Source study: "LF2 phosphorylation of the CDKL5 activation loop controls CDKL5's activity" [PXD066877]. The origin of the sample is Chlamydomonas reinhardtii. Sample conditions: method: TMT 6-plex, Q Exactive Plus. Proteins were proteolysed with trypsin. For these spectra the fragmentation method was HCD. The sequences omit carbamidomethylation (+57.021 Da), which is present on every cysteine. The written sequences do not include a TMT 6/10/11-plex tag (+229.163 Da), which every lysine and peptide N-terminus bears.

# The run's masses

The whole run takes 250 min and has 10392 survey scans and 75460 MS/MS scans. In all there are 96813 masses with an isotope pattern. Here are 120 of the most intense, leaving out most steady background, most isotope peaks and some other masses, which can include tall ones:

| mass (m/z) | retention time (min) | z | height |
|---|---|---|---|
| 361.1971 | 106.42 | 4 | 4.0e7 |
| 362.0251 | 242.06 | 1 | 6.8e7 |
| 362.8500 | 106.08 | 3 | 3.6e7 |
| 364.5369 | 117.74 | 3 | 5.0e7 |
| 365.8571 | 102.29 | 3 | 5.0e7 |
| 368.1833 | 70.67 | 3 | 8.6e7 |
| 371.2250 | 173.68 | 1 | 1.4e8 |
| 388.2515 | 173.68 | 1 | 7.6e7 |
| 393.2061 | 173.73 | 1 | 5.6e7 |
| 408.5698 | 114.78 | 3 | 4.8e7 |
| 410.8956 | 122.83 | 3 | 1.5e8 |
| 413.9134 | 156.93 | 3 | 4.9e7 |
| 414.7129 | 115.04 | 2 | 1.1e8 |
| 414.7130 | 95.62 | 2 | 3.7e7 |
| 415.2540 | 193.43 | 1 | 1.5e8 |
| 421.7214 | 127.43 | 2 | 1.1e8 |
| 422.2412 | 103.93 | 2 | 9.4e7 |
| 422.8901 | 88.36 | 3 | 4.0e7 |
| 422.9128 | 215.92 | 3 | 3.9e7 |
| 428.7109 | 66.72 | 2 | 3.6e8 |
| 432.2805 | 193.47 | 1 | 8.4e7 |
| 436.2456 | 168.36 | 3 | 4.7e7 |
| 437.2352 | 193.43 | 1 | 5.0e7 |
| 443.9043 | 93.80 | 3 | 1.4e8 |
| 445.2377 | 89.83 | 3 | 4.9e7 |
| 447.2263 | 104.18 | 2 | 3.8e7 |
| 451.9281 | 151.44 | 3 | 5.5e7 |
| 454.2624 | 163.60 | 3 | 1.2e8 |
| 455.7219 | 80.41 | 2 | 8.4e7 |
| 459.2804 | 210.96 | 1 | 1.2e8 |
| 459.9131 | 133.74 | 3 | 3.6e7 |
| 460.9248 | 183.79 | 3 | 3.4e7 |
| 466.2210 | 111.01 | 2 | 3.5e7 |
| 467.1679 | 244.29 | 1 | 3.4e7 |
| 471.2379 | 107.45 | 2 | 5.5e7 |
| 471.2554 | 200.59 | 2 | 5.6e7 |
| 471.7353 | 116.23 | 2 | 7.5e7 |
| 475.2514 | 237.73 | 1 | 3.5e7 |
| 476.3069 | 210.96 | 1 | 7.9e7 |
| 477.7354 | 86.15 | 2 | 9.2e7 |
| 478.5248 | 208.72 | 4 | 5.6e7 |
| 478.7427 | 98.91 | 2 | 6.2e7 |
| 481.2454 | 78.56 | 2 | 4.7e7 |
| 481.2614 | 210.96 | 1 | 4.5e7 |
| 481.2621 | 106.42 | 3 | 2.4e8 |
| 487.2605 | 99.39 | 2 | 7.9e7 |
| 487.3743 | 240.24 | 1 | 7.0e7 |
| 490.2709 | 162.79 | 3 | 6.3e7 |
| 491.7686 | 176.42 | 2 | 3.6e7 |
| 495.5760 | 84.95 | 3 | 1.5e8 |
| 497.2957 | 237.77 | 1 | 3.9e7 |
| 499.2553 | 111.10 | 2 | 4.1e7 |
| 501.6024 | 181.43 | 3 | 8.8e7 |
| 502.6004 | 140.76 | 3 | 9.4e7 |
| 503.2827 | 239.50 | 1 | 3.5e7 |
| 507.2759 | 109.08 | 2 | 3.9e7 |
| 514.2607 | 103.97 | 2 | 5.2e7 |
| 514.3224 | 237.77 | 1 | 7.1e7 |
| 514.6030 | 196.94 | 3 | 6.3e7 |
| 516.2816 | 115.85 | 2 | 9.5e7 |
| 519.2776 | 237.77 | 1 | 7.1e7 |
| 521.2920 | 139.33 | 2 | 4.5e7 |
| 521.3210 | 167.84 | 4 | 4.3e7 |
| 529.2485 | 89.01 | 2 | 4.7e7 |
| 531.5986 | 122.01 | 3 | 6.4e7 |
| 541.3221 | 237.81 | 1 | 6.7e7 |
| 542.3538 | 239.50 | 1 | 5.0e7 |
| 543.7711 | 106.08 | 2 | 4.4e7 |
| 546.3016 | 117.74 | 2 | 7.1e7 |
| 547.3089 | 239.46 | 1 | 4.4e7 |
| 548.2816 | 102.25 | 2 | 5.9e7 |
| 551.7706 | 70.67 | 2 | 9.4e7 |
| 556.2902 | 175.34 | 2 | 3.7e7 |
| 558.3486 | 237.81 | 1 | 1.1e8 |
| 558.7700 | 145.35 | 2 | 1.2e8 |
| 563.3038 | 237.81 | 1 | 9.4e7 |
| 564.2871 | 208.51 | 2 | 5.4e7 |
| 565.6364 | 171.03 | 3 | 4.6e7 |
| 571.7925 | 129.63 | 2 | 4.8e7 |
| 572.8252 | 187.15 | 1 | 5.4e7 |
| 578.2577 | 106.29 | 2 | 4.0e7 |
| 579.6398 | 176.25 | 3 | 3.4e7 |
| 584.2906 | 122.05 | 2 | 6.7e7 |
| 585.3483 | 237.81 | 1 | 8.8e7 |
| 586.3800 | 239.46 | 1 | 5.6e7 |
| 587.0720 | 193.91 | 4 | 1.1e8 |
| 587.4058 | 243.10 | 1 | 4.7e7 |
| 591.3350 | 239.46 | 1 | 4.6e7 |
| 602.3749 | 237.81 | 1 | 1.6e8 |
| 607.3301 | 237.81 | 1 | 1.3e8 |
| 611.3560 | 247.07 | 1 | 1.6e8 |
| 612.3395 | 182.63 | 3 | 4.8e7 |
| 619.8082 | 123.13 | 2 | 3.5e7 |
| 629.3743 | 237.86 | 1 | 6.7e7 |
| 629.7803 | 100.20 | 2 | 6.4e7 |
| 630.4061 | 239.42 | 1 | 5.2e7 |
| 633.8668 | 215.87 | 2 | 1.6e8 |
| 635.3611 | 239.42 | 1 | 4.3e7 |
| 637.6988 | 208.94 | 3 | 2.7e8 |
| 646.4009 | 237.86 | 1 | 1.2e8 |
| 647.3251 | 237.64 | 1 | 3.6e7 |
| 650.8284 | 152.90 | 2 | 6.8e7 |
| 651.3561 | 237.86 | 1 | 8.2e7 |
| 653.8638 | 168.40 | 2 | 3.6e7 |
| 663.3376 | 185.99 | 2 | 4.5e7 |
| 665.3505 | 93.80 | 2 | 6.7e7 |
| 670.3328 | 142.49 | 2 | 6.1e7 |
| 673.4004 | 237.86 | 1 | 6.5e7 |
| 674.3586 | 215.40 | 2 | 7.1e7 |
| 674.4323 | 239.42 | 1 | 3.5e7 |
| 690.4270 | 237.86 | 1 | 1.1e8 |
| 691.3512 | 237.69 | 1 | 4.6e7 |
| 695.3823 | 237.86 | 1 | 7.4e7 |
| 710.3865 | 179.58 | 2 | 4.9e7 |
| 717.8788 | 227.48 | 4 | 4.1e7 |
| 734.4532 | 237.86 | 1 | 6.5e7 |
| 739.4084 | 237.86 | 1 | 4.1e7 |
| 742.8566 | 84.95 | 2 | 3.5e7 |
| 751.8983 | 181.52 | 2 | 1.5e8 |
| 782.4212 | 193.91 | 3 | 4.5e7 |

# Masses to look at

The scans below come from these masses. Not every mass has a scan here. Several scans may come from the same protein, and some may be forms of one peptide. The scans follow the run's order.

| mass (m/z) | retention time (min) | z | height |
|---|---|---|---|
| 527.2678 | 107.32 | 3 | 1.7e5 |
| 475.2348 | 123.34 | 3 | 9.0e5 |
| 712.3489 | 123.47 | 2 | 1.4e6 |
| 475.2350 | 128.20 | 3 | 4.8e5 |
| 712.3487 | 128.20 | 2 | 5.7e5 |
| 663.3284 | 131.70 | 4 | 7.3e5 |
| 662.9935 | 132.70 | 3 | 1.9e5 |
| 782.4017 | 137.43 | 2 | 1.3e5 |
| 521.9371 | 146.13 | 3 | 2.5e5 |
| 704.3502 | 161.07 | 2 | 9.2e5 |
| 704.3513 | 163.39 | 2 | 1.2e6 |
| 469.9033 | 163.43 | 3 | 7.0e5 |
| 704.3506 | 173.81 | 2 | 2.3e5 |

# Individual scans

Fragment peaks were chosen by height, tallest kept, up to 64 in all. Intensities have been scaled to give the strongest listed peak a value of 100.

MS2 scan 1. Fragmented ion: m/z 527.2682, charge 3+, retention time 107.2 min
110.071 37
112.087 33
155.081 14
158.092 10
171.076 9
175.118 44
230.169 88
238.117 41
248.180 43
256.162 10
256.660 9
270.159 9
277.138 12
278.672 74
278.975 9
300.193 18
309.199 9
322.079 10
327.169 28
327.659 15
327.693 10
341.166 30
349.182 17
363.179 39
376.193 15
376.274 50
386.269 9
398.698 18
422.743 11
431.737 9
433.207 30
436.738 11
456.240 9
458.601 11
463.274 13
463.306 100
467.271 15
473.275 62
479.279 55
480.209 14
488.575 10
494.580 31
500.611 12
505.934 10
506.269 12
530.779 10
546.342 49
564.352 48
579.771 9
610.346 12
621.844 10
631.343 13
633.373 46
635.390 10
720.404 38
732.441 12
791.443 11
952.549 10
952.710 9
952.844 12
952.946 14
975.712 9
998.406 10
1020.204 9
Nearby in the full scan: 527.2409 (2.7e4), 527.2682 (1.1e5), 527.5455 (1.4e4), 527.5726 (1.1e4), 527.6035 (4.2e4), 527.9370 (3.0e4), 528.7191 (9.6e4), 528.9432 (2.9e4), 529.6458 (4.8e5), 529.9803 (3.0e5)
Call: RS[Phospho]TAASSM[Oxidation]SK
Conf.: moderate
Alternative assignments: RST[Phospho]AASSM[Oxidation]SK (very weak)
Too few site-determining ions to place the modification firmly.
Fragment matches (first sequence):
ion	m/z
y(1)	376.274
y(2)	463.306
y(3)	610.346
b(1)	386.269
b(2)^2+	277.138
b(3)^2+	327.659
b(4)^2+	363.179
b(5)^2+	398.698
y(3)-CH4SO	546.342
y(4)-CH4SO	633.373
y(5)-CH4SO	720.404
y(6)-CH4SO	791.443
b(3)-H3PO4^2+	278.672
b(6)-H2O^2+	433.207
b(7)-H3PO4^2+	436.738
parent-CH4SO^3+	505.934
imm. R-NH3	112.087
tag ion	230.169
parent-CH4SO^3+ 13C	506.269

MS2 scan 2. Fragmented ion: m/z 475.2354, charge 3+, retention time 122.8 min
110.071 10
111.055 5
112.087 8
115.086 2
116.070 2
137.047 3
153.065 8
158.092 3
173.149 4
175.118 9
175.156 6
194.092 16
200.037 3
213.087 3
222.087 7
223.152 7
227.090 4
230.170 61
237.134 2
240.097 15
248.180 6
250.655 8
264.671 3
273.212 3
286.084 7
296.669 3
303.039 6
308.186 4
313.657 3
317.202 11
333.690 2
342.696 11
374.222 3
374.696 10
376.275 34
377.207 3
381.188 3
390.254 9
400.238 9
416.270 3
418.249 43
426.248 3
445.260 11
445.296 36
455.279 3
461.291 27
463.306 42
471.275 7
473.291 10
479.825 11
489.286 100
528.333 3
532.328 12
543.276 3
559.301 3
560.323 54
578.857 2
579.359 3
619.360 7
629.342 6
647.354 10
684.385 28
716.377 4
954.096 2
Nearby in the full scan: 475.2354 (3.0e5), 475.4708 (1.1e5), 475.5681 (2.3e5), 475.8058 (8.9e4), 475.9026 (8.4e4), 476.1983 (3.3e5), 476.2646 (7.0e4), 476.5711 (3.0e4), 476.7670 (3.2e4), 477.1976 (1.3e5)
Call: STAASSM[Oxidation]S[Phospho]K
Conf.: strong
Fragment matches:
ion	m/z
y(1)	376.275
y(2)	543.276
b(1)	317.202
b(2)	418.249
b(3)	489.286
b(4)	560.323
b(5)	647.354
y(2)-H3PO4	445.296
y(2)-H3PO4^2+	223.152
y(3)-H3PO4^2+	296.669
b(2)-H2O	400.238
b(3)-H2O	471.275
b(5)-H2O	629.342
b(6)-H2O	716.377
a(2)	390.254
a(3)	461.291
a(4)	532.328
a(5)	619.360
tag ion	230.170

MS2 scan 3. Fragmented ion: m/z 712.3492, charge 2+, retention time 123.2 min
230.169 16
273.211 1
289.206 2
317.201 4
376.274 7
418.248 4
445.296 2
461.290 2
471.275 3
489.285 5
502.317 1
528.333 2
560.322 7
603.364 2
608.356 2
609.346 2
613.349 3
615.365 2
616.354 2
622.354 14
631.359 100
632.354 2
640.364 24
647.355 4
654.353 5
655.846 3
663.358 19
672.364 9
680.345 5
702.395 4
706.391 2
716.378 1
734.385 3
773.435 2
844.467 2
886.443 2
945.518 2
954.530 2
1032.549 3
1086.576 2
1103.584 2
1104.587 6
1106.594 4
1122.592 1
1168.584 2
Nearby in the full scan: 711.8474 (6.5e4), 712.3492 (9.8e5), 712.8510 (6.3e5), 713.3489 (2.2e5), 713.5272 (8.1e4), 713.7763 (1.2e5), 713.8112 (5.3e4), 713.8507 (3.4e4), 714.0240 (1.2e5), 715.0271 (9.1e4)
Same neutral mass as scan 2, in a different charge state and at about the same time. Recurring here: that scan's b(1), b(2), b(3), b(4), b(5) and y(1).
Call: STAASSM[Oxidation]S[Phospho]K
Conf.: strong
Fragment matches:
ion	m/z
y(1)	376.274
b(1)	317.201
b(2)	418.248
b(3)	489.285
b(4)	560.322
b(5)	647.355
b(6)	734.385
y(2)-H3PO4	445.296
b(3)-H2O	471.275
b(6)-H2O	716.378
a(1)	289.206
a(3)	461.290
a(6)	706.391
parent-H3PO4^2+	663.358
parent-CH4SO^2+	680.345
tag ion	230.169

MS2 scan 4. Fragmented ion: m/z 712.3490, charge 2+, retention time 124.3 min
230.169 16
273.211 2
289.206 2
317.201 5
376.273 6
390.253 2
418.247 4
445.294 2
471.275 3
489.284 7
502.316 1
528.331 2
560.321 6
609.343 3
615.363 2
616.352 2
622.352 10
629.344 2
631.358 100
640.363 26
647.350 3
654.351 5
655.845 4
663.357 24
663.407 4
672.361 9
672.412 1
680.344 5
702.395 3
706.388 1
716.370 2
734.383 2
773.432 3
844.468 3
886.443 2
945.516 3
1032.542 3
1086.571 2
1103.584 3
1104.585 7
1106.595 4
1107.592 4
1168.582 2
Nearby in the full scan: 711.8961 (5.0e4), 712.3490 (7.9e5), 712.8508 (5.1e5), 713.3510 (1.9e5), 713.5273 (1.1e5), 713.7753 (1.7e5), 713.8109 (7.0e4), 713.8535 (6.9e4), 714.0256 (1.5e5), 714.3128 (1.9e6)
The same precursor as scan 3. The peaks in common include that scan's b(1), b(2), b(3), b(4), b(5), b(6) and y(1).
Call: STAASSM[Oxidation]S[Phospho]K
Conf.: strong
Fragment matches:
ion	m/z
y(1)	376.273
b(1)	317.201
b(2)	418.247
b(3)	489.284
b(4)	560.321
b(5)	647.350
b(6)	734.383
y(2)-H3PO4	445.294
b(3)-H2O	471.275
b(5)-H2O	629.344
b(6)-H2O	716.370
a(1)	289.206
a(2)	390.253
a(6)	706.388
parent-H3PO4^2+	663.357
parent-CH4SO^2+	680.344
tag ion	230.169

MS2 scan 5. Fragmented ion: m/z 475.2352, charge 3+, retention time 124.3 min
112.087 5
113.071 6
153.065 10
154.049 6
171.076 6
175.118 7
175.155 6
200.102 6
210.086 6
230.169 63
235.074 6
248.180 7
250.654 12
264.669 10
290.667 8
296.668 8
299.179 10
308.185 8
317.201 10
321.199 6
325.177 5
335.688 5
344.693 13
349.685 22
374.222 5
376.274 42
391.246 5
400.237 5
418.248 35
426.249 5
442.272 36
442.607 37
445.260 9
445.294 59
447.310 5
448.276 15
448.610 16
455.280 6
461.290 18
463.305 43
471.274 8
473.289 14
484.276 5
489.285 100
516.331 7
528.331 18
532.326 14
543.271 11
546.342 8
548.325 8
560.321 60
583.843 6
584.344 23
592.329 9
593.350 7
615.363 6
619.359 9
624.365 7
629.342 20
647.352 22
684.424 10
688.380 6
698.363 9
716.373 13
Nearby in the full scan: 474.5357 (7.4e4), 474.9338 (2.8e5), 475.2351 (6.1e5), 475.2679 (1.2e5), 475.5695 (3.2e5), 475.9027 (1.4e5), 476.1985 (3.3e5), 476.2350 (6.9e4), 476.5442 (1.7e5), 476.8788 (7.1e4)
Same neutral mass as scan 3, in a different charge state. Shared peaks include scan 3's b(1), b(2), b(3), b(4), b(5) and y(1).
Call: STAASSM[Oxidation]S[Phospho]K
Conf.: strong
Alternative assignments: STAASS[Phospho]M[Oxidation]SK (very weak)
Too few site-determining ions to place the modification firmly.
Fragment matches (first sequence):
ion	m/z
y(1)	376.274
y(2)	543.271
b(1)	317.201
b(2)	418.248
b(3)	489.285
b(4)	560.321
b(5)	647.352
y(2)-H3PO4	445.294
y(3)-H3PO4	592.329
y(3)-H3PO4^2+	296.668
b(2)-H2O	400.237
b(3)-H2O	471.274
b(5)-H2O	629.342
b(6)-H2O	716.373
a(3)	461.290
a(4)	532.326
a(5)	619.359
internal-SM[Oxidation]	235.074
tag ion	230.169

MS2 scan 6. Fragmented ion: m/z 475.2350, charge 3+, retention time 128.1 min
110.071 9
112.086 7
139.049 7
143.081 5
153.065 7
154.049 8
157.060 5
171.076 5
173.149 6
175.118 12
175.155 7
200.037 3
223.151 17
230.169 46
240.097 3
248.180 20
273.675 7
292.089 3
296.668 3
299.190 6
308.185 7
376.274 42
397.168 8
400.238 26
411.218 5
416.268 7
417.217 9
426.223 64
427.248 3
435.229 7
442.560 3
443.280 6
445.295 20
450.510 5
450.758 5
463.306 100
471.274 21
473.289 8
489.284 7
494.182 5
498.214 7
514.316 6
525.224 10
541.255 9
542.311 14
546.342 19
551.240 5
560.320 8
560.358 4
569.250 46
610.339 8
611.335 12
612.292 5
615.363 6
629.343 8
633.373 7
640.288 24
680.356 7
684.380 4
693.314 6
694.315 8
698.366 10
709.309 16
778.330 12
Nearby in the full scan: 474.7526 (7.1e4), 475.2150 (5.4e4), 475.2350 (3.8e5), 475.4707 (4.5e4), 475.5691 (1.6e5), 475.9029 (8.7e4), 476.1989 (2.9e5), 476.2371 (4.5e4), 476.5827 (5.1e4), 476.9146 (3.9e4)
Call: S[Phospho]TAASSM[Oxidation]SK
Conf.: very strong
Fragment matches:
ion	m/z
y(1)	376.274
y(2)	463.306
y(3)	610.339
b(1)	397.168
b(2)	498.214
b(3)	569.250
b(4)	640.288
y(2)-H2O	445.295
y(2)-H2O^2+	223.151
y(3)-CH4SO	546.342
y(3)-H2O^2+	296.668
y(4)-CH4SO	633.373
b(2)-H3PO4	400.238
b(3)-H3PO4	471.274
b(3)-H2O	551.240
b(4)-H3PO4	542.311
b(5)-H3PO4	629.343
b(5)-H2O	709.309
a(3)	541.255
a(4)	612.292
internal-AA	143.081
tag ion	230.169

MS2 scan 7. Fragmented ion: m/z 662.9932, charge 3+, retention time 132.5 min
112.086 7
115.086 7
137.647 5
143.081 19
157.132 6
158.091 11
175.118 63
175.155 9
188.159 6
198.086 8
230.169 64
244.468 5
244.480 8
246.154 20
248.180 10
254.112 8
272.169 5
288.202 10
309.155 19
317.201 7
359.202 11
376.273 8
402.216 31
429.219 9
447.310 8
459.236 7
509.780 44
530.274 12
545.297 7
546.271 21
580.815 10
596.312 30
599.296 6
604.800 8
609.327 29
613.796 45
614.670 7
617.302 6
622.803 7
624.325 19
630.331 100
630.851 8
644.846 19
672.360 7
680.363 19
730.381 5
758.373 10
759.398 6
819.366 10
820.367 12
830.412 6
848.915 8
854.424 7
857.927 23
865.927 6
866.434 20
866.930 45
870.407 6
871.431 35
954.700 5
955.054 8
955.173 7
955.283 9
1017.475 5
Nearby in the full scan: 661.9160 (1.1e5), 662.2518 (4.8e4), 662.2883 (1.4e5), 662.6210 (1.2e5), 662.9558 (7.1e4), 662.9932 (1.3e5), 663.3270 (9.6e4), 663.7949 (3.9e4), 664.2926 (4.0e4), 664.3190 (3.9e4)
Call: SGGDKDAAGAATGGS[Phospho]AR
Conf.: moderate
Alternative assignments: SGGDKDAAGAAT[Phospho]GGSAR (very weak)
Too few site-determining ions to place the modification firmly.
Fragment matches (first sequence):
ion	m/z
y(1)	175.118
y(2)	246.154
b(1)	317.201
b(4)	546.271
b(6)^2+	509.780
b(7)^2+	545.297
b(8)^2+	580.815
b(9)^2+	609.327
b(10)^2+	644.846
b(11)^2+	680.363
b(13)^2+	759.398
y(1)-NH3	158.091
y(5)-H3PO4	429.219
y(11)-H3PO4	871.431
y(13)-H3PO4^2+	672.360
parent-H3PO4^3+	630.331
internal-AA-CO	115.086
internal-AA	143.081
imm. R-NH3	112.086
tag ion	230.169

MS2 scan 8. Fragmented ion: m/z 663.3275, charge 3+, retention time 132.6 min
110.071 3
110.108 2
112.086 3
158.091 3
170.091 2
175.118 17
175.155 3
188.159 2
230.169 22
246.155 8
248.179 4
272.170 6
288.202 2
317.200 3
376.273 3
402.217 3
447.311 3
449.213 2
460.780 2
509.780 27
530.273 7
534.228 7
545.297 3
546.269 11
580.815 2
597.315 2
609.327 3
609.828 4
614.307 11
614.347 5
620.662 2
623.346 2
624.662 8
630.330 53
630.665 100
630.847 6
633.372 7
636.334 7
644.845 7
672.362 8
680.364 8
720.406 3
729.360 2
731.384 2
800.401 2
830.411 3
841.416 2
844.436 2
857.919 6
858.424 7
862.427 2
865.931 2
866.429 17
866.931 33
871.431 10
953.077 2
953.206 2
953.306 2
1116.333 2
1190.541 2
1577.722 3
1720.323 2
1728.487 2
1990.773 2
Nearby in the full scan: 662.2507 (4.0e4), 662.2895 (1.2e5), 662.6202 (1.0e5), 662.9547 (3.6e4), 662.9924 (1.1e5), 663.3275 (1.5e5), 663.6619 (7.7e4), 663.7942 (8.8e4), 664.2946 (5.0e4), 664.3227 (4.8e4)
Call: SGGDKDAAGAAT[Phospho]GGSAR at M+1
Conf.: moderate
Alternative assignments: SGGDKDAAGAATGGS[Phospho]AR at M+1 (very weak)
Too few site-determining ions to place the modification firmly.
Fragment matches (first sequence):
ion	m/z
y(1)	175.118
y(2)	246.155
b(1)	317.200
b(4)	546.269
b(6)^2+	509.780
b(7)^2+	545.297
b(8)^2+	580.815
b(9)^2+	609.327
b(10)^2+	644.845
b(11)^2+	680.364
y(1)-NH3	158.091
y(9)-H3PO4	729.360
y(10)-H3PO4	800.401
y(11)-H3PO4	871.431
y(13)-H3PO4^2+	672.362
b(10)-NH3^2+	636.334
parent-H3PO4^3+	630.330
imm. R-NH3	112.086
tag ion	230.169
b(9)^2+ 13C	609.828
parent-H3PO4^3+ 13C	630.665

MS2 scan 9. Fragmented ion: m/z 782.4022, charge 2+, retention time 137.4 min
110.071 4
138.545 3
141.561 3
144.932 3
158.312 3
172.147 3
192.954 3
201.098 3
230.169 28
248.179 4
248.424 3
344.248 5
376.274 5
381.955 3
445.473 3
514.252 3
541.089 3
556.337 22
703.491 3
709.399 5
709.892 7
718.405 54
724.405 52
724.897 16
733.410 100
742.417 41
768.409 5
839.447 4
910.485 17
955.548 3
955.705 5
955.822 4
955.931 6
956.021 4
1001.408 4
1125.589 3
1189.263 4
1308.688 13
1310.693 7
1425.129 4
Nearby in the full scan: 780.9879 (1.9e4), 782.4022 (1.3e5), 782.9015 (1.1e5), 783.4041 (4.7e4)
Call: RST[Phospho]AASSMSK
Conf.: weak
Alternative assignments: RS[Phospho]TAASSMSK (weak)
Too few site-determining ions to place the modification firmly.
Fragment matches (first sequence):
ion	m/z
y(1)	376.274
y(5)	768.409
y(6)	839.447
y(7)	910.485
b(3)-H3PO4	556.337
parent-H3PO4^2+	733.410
tag ion	230.169

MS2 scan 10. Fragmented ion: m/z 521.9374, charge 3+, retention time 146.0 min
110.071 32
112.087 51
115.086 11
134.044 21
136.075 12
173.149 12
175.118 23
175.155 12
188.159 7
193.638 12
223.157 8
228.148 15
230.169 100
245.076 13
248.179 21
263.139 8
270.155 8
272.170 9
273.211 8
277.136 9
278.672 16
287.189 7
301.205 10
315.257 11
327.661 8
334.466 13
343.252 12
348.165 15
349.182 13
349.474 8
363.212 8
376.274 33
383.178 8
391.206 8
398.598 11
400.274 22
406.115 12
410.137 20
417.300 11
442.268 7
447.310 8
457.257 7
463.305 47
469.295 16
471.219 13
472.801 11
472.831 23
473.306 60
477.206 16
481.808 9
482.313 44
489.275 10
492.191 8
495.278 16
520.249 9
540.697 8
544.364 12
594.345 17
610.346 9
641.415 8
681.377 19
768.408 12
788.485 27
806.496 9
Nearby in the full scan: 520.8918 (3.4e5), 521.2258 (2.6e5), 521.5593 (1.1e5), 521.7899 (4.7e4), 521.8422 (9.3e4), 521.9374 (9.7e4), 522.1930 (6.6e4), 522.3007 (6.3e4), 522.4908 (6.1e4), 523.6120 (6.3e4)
Call: RS[Phospho]TAASSMSK
Conf.: strong
Alternative assignments: RST[Phospho]AASSMSK (very weak)
Too few site-determining ions to place the modification firmly.
Fragment matches (first sequence):
ion	m/z
y(1)	376.274
y(2)	463.305
y(3)	594.345
y(4)	681.377
y(5)	768.408
b(1)^2+	193.638
b(2)^2+	277.136
b(3)^2+	327.661
b(2)-H3PO4^2+	228.148
b(3)-H3PO4^2+	278.672
parent-H3PO4^3+	489.275
imm. R-NH3	112.087
tag ion	230.169

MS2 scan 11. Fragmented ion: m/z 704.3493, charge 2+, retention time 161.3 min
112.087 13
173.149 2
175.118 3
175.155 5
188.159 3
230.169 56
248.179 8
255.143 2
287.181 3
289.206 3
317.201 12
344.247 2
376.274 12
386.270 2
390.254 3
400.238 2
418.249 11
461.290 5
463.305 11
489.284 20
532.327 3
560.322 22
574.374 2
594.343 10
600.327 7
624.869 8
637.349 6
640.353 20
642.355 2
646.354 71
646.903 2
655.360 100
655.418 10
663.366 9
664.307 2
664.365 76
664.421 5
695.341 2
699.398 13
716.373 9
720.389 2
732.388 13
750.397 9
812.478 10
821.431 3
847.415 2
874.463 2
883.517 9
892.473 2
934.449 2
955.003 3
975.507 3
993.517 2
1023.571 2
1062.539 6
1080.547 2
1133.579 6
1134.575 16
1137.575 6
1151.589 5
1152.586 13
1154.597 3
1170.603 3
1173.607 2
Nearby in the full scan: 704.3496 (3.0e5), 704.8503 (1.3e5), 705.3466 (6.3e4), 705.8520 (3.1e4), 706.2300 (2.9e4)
Against scan 6, the neutral mass is about 16.00 Da lighter. Shared peaks include that scan's y(1) and y(2). Moved by the same mass: scan 6's y(3) to 594.343.
Call: STAASS[Phospho]MSK
Conf.: strong
Alternative assignments: STAAS[Phospho]SMSK (very weak)
Too few site-determining ions to place the modification firmly.
Fragment matches (first sequence):
ion	m/z
y(1)	376.274
y(2)	463.305
y(3)	594.343
b(1)	317.201
b(2)	418.249
b(3)	489.284
b(4)	560.322
y(4)-H3PO4	663.366
y(5)-H3PO4	750.397
y(6)-H3PO4	821.431
y(7)-H3PO4	892.473
y(8)-H3PO4	993.517
b(2)-H2O	400.238
b(6)-H3PO4	716.373
b(7)-H3PO4	847.415
b(8)-H3PO4	934.449
a(1)	289.206
a(2)	390.254
a(3)	461.290
a(4)	532.327
parent-H3PO4^2+	655.360
parent-H2O^2+	695.341
tag ion	230.169

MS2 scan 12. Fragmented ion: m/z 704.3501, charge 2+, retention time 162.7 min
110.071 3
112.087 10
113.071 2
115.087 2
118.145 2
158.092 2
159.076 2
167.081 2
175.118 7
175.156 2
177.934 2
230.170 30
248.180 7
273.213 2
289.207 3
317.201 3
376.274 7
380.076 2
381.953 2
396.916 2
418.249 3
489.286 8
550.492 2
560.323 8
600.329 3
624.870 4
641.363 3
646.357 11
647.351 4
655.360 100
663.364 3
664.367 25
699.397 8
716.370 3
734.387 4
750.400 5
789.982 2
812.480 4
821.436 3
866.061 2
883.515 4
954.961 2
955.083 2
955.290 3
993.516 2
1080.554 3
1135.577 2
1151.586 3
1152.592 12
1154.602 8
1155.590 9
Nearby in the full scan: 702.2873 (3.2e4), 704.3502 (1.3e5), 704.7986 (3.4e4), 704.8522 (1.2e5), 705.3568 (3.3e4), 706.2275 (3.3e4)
The same precursor as scan 11. A modification may sit on another residue here, which would move the fragments between the two sites. The peaks in common include scan 11's b(1), b(2), b(3), b(4) and y(1).
Call: STAASSMS[Phospho]K
Conf.: strong
Alternative assignments: STAASS[Phospho]MSK (very weak)
Too few site-determining ions to place the modification firmly.
Fragment matches (first sequence):
ion	m/z
y(1)	376.274
b(1)	317.201
b(2)	418.249
b(3)	489.286
b(4)	560.323
b(5)	647.351
b(6)	734.387
y(4)-H3PO4	663.364
y(5)-H3PO4	750.400
y(6)-H3PO4	821.436
y(8)-H3PO4	993.516
b(6)-H2O	716.370
a(1)	289.207
parent-H3PO4^2+	655.360
internal-AS	159.076
tag ion	230.170

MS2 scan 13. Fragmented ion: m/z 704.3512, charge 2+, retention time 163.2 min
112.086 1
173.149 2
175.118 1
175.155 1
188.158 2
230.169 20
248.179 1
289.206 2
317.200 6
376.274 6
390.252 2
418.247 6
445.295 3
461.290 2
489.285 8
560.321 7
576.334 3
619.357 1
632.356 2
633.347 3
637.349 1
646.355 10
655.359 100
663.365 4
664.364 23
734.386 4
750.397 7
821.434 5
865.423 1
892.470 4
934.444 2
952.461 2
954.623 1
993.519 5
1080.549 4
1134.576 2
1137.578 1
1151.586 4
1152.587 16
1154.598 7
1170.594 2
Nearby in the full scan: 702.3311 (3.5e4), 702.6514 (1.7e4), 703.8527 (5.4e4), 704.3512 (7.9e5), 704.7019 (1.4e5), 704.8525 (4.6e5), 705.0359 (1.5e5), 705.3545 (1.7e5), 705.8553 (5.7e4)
Same precursor as scan 12. Shared peaks include that scan's b(1), b(2), b(3), b(4), b(6) and y(1).
Call: STAASSMS[Phospho]K
Conf.: very strong
Fragment matches:
ion	m/z
y(1)	376.274
b(1)	317.200
b(2)	418.247
b(3)	489.285
b(4)	560.321
b(6)	734.386
b(7)	865.423
y(2)-H3PO4	445.295
y(3)-H3PO4	576.334
y(4)-H3PO4	663.365
y(5)-H3PO4	750.397
y(6)-H3PO4	821.434
y(7)-H3PO4	892.470
y(8)-H3PO4	993.519
b(8)-H3PO4	934.444
a(1)	289.206
a(2)	390.252
a(3)	461.290
parent-H3PO4^2+	655.359
tag ion	230.169

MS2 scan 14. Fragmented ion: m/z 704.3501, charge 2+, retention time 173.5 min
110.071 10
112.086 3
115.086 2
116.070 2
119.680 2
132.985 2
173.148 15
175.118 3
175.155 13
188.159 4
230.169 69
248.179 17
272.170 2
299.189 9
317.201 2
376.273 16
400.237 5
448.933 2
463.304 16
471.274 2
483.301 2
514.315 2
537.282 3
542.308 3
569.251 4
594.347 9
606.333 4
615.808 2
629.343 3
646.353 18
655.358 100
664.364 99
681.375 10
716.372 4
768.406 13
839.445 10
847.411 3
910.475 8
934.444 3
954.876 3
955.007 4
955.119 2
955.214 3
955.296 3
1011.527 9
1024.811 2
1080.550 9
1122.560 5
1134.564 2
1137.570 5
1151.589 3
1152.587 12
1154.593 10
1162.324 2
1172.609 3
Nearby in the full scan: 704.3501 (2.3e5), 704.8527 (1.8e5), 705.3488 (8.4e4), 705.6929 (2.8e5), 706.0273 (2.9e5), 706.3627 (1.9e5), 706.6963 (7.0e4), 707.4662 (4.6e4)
The same precursor as scan 11, but 12 min later. A modification may sit on another residue here, which would move the fragments between the two sites. The peaks in common include scan 11's y(1), y(2) and y(3).
Call: S[Phospho]TAASSMSK
Conf.: strong
Alternative assignments: ST[Phospho]AASSMSK (very weak)
Too few site-determining ions to place the modification firmly.
Fragment matches (first sequence):
ion	m/z
y(1)	376.273
y(2)	463.304
y(3)	594.347
y(4)	681.375
y(5)	768.406
y(6)	839.445
y(7)	910.475
y(8)	1011.527
b(3)	569.251
b(2)-H3PO4	400.237
b(3)-H3PO4	471.274
b(4)-H3PO4	542.308
b(5)-H3PO4	629.343
b(6)-H3PO4	716.372
b(7)-H3PO4	847.411
b(8)-H3PO4	934.444
parent-H3PO4^2+	655.358
tag ion	230.169

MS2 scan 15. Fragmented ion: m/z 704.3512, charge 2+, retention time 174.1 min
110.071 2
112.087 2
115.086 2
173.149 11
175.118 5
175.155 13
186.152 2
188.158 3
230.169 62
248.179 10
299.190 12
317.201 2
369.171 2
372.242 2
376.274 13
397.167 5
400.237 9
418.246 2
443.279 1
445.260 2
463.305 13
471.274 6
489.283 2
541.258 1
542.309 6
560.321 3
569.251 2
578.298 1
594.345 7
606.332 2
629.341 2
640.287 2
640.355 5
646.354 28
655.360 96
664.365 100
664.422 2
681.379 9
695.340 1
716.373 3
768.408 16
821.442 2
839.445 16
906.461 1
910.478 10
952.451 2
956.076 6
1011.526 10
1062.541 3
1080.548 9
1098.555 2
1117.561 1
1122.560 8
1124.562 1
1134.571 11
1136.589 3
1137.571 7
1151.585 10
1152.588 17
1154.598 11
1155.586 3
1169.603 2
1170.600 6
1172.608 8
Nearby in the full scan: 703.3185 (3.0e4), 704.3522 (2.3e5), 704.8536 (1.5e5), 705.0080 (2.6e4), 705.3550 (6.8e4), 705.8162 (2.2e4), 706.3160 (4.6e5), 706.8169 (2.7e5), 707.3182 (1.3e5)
The same precursor as scan 14. Recurring here: scan 14's y(1), y(2), y(3), y(4), y(5), y(6), y(7) and y(8).
Call: S[Phospho]TAASSMSK
Conf.: very strong
Fragment matches:
ion	m/z
y(1)	376.274
y(2)	463.305
y(3)	594.345
y(4)	681.379
y(5)	768.408
y(6)	839.445
y(7)	910.478
y(8)	1011.526
b(1)	397.167
b(3)	569.251
b(4)	640.287
y(6)-H2O	821.442
b(2)-H3PO4	400.237
b(3)-H3PO4	471.274
b(4)-H3PO4	542.309
b(5)-H3PO4	629.341
b(6)-H3PO4	716.373
a(1)	369.171
a(3)	541.258
parent-H3PO4^2+	655.360
parent-H2O^2+	695.340
tag ion	230.169

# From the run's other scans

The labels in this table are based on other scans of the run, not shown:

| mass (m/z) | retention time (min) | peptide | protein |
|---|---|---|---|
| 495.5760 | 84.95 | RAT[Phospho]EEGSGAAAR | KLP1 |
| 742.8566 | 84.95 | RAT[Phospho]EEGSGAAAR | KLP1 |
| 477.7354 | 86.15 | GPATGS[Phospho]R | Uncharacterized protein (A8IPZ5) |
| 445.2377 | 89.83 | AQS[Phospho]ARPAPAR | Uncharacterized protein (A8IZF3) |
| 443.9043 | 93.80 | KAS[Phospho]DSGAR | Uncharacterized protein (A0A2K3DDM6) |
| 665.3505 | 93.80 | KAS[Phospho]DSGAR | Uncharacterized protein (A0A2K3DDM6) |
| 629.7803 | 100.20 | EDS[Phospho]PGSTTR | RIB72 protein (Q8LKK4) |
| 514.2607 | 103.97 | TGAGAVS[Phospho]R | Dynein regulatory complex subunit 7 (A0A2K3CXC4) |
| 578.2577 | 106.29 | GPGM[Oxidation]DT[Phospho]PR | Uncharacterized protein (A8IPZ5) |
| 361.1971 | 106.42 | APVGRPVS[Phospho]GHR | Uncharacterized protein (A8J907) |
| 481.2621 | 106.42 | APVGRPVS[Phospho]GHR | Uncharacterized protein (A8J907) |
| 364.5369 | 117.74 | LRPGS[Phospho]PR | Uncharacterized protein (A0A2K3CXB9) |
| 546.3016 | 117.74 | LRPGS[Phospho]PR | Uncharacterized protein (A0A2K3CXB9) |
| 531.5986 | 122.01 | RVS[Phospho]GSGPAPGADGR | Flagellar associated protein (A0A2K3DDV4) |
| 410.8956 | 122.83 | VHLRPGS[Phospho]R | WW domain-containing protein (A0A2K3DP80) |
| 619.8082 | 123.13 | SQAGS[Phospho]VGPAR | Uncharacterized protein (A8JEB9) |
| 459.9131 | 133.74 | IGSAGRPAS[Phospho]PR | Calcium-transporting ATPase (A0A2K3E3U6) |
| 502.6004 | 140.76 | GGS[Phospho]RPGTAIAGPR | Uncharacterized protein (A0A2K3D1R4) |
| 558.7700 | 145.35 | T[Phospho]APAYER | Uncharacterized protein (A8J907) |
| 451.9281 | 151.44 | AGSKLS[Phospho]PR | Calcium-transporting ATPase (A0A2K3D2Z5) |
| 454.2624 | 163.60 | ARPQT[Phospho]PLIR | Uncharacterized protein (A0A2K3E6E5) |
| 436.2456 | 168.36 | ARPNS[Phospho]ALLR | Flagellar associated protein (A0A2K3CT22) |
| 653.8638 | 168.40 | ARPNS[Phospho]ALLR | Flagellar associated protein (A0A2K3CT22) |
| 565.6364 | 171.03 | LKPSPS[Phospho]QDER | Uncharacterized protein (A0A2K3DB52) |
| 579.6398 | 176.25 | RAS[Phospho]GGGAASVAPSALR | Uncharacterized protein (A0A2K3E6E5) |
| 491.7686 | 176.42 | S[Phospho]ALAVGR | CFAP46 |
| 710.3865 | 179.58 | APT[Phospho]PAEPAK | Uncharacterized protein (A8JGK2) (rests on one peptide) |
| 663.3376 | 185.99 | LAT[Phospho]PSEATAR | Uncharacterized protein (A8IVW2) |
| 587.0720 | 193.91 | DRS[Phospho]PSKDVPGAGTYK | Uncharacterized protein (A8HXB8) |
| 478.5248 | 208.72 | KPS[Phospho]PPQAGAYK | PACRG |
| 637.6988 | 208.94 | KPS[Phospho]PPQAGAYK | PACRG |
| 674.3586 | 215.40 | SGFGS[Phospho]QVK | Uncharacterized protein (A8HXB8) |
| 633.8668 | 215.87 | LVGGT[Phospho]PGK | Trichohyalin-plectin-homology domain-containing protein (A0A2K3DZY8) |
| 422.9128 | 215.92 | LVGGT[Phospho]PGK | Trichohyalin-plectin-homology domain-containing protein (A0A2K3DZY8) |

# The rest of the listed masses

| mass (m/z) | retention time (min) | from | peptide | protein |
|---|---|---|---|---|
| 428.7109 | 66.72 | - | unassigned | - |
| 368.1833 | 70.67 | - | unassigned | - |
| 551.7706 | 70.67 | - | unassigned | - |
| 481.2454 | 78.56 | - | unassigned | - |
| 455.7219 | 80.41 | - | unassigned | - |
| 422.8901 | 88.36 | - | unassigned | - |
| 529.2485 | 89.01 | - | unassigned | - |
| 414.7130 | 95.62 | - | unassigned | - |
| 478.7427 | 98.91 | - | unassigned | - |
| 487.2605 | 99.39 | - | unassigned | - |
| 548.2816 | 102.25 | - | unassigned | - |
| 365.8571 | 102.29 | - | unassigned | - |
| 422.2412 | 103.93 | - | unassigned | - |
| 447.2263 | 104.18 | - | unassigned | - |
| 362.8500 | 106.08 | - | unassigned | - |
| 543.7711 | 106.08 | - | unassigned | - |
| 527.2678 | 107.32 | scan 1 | RS[Phospho]TAASSM[Oxidation]SK (site uncertain) | Trichohyalin-plectin-homology domain-containing protein (A0A2K3DZY8) |
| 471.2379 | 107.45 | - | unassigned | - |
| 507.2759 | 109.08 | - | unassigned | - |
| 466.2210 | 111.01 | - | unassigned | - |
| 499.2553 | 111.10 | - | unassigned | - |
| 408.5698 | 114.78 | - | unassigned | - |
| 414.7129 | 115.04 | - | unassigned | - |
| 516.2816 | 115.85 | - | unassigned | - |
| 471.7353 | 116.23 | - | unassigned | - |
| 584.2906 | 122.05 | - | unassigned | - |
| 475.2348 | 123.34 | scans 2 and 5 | STAASSM[Oxidation]S[Phospho]K | Trichohyalin-plectin-homology domain-containing protein (A0A2K3DZY8) |
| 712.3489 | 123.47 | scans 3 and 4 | STAASSM[Oxidation]S[Phospho]K | Trichohyalin-plectin-homology domain-containing protein (A0A2K3DZY8) |
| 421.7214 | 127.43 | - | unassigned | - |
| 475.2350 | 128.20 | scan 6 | S[Phospho]TAASSM[Oxidation]SK | Trichohyalin-plectin-homology domain-containing protein (A0A2K3DZY8) |
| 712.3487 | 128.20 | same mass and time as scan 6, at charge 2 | S[Phospho]TAASSM[Oxidation]SK | Trichohyalin-plectin-homology domain-containing protein (A0A2K3DZY8) |
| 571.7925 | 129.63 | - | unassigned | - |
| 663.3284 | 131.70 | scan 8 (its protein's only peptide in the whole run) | SGGDKDAAGAAT[Phospho]GGSAR at M+1 (site uncertain) | Heterokaryon incompatibility domain-containing protein (A0A2K3DS71) (rests on one peptide) |
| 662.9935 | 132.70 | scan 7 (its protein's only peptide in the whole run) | SGGDKDAAGAATGGS[Phospho]AR (site uncertain) | Heterokaryon incompatibility domain-containing protein (A0A2K3DS71) (rests on one peptide) |
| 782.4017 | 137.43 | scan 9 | RST[Phospho]AASSMSK (site uncertain) | Trichohyalin-plectin-homology domain-containing protein (A0A2K3DZY8) |
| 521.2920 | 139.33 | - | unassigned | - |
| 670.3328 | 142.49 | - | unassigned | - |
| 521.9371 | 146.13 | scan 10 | RS[Phospho]TAASSMSK (site uncertain) | Trichohyalin-plectin-homology domain-containing protein (A0A2K3DZY8) |
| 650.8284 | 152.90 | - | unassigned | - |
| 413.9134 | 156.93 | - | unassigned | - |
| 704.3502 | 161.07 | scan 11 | STAASS[Phospho]MSK (site uncertain) | Trichohyalin-plectin-homology domain-containing protein (A0A2K3DZY8) |
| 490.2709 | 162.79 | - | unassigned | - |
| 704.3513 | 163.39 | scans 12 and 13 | STAASSMS[Phospho]K | Trichohyalin-plectin-homology domain-containing protein (A0A2K3DZY8) |
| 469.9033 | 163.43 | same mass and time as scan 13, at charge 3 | STAASSMS[Phospho]K | Trichohyalin-plectin-homology domain-containing protein (A0A2K3DZY8) |
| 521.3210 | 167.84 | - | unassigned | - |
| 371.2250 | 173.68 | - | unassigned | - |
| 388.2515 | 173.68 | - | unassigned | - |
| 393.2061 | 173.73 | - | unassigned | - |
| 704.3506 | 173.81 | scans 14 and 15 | S[Phospho]TAASSMSK | Trichohyalin-plectin-homology domain-containing protein (A0A2K3DZY8) |
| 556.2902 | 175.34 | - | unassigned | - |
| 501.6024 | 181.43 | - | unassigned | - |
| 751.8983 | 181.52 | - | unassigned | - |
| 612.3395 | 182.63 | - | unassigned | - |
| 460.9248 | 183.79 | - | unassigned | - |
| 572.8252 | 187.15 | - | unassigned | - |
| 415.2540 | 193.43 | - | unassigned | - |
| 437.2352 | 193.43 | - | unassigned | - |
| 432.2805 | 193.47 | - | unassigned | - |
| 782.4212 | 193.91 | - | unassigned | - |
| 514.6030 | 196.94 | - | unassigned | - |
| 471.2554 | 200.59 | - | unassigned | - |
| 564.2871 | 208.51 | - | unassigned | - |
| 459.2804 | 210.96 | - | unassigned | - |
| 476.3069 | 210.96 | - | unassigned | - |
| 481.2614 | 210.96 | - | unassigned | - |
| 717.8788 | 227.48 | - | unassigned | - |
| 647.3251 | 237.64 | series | probably a PEG-type polymer or detergent, one of a series 44.026 Da apart in neutral mass | - |
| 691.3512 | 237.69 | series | probably a PEG-type polymer or detergent, one of a series 44.026 Da apart in neutral mass | - |
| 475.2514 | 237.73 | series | probably a PEG-type polymer or detergent, one of a series 44.026 Da apart in neutral mass | - |
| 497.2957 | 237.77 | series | probably a PEG-type polymer or detergent, one of a series 44.026 Da apart in neutral mass | - |
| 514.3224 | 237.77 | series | probably a PEG-type polymer or detergent, one of a series 44.026 Da apart in neutral mass | - |
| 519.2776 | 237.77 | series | probably a PEG-type polymer or detergent, one of a series 44.026 Da apart in neutral mass | - |
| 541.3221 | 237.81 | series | probably a PEG-type polymer or detergent, one of a series 44.026 Da apart in neutral mass | - |
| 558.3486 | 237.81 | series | probably a PEG-type polymer or detergent, one of a series 44.026 Da apart in neutral mass | - |
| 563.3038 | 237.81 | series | probably a PEG-type polymer or detergent, one of a series 44.026 Da apart in neutral mass | - |
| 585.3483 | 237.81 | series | probably a PEG-type polymer or detergent, one of a series 44.026 Da apart in neutral mass | - |
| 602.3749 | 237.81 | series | probably a PEG-type polymer or detergent, one of a series 44.026 Da apart in neutral mass | - |
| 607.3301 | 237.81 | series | probably a PEG-type polymer or detergent, one of a series 44.026 Da apart in neutral mass | - |
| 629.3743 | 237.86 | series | probably a PEG-type polymer or detergent, one of a series 44.026 Da apart in neutral mass | - |
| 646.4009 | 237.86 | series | probably a PEG-type polymer or detergent, one of a series 44.026 Da apart in neutral mass | - |
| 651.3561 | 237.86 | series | probably a PEG-type polymer or detergent, one of a series 44.026 Da apart in neutral mass | - |
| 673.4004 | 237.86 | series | probably a PEG-type polymer or detergent, one of a series 44.026 Da apart in neutral mass | - |
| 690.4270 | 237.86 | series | probably a PEG-type polymer or detergent, one of a series 44.026 Da apart in neutral mass | - |
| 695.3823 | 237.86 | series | probably a PEG-type polymer or detergent, one of a series 44.026 Da apart in neutral mass | - |
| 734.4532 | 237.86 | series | probably a PEG-type polymer or detergent, one of a series 44.026 Da apart in neutral mass | - |
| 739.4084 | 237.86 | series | probably a PEG-type polymer or detergent, one of a series 44.026 Da apart in neutral mass | - |
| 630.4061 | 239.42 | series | probably a PEG-type polymer or detergent, one of a series 44.026 Da apart in neutral mass | - |
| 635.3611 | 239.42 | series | probably a PEG-type polymer or detergent, one of a series 44.026 Da apart in neutral mass | - |
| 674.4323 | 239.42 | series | probably a PEG-type polymer or detergent, one of a series 44.026 Da apart in neutral mass | - |
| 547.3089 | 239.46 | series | probably a PEG-type polymer or detergent, one of a series 44.026 Da apart in neutral mass | - |
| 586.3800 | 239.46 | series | probably a PEG-type polymer or detergent, one of a series 44.026 Da apart in neutral mass | - |
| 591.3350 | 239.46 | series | probably a PEG-type polymer or detergent, one of a series 44.026 Da apart in neutral mass | - |
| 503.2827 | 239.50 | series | probably a PEG-type polymer or detergent, one of a series 44.026 Da apart in neutral mass | - |
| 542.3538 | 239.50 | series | probably a PEG-type polymer or detergent, one of a series 44.026 Da apart in neutral mass | - |
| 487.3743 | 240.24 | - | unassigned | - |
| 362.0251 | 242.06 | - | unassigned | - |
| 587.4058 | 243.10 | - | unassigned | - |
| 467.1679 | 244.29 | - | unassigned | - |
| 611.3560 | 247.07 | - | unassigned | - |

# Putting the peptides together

- Scans 1, 2, 3, 4, 5, 6, 9, 10, 11, 12, 13, 14 and 15: 2 peptides of Trichohyalin-plectin-homology domain-containing protein (CHLRE_02g073500v5, A0A2K3DZY8). These scans cover residues 493-502 of its 502 residues.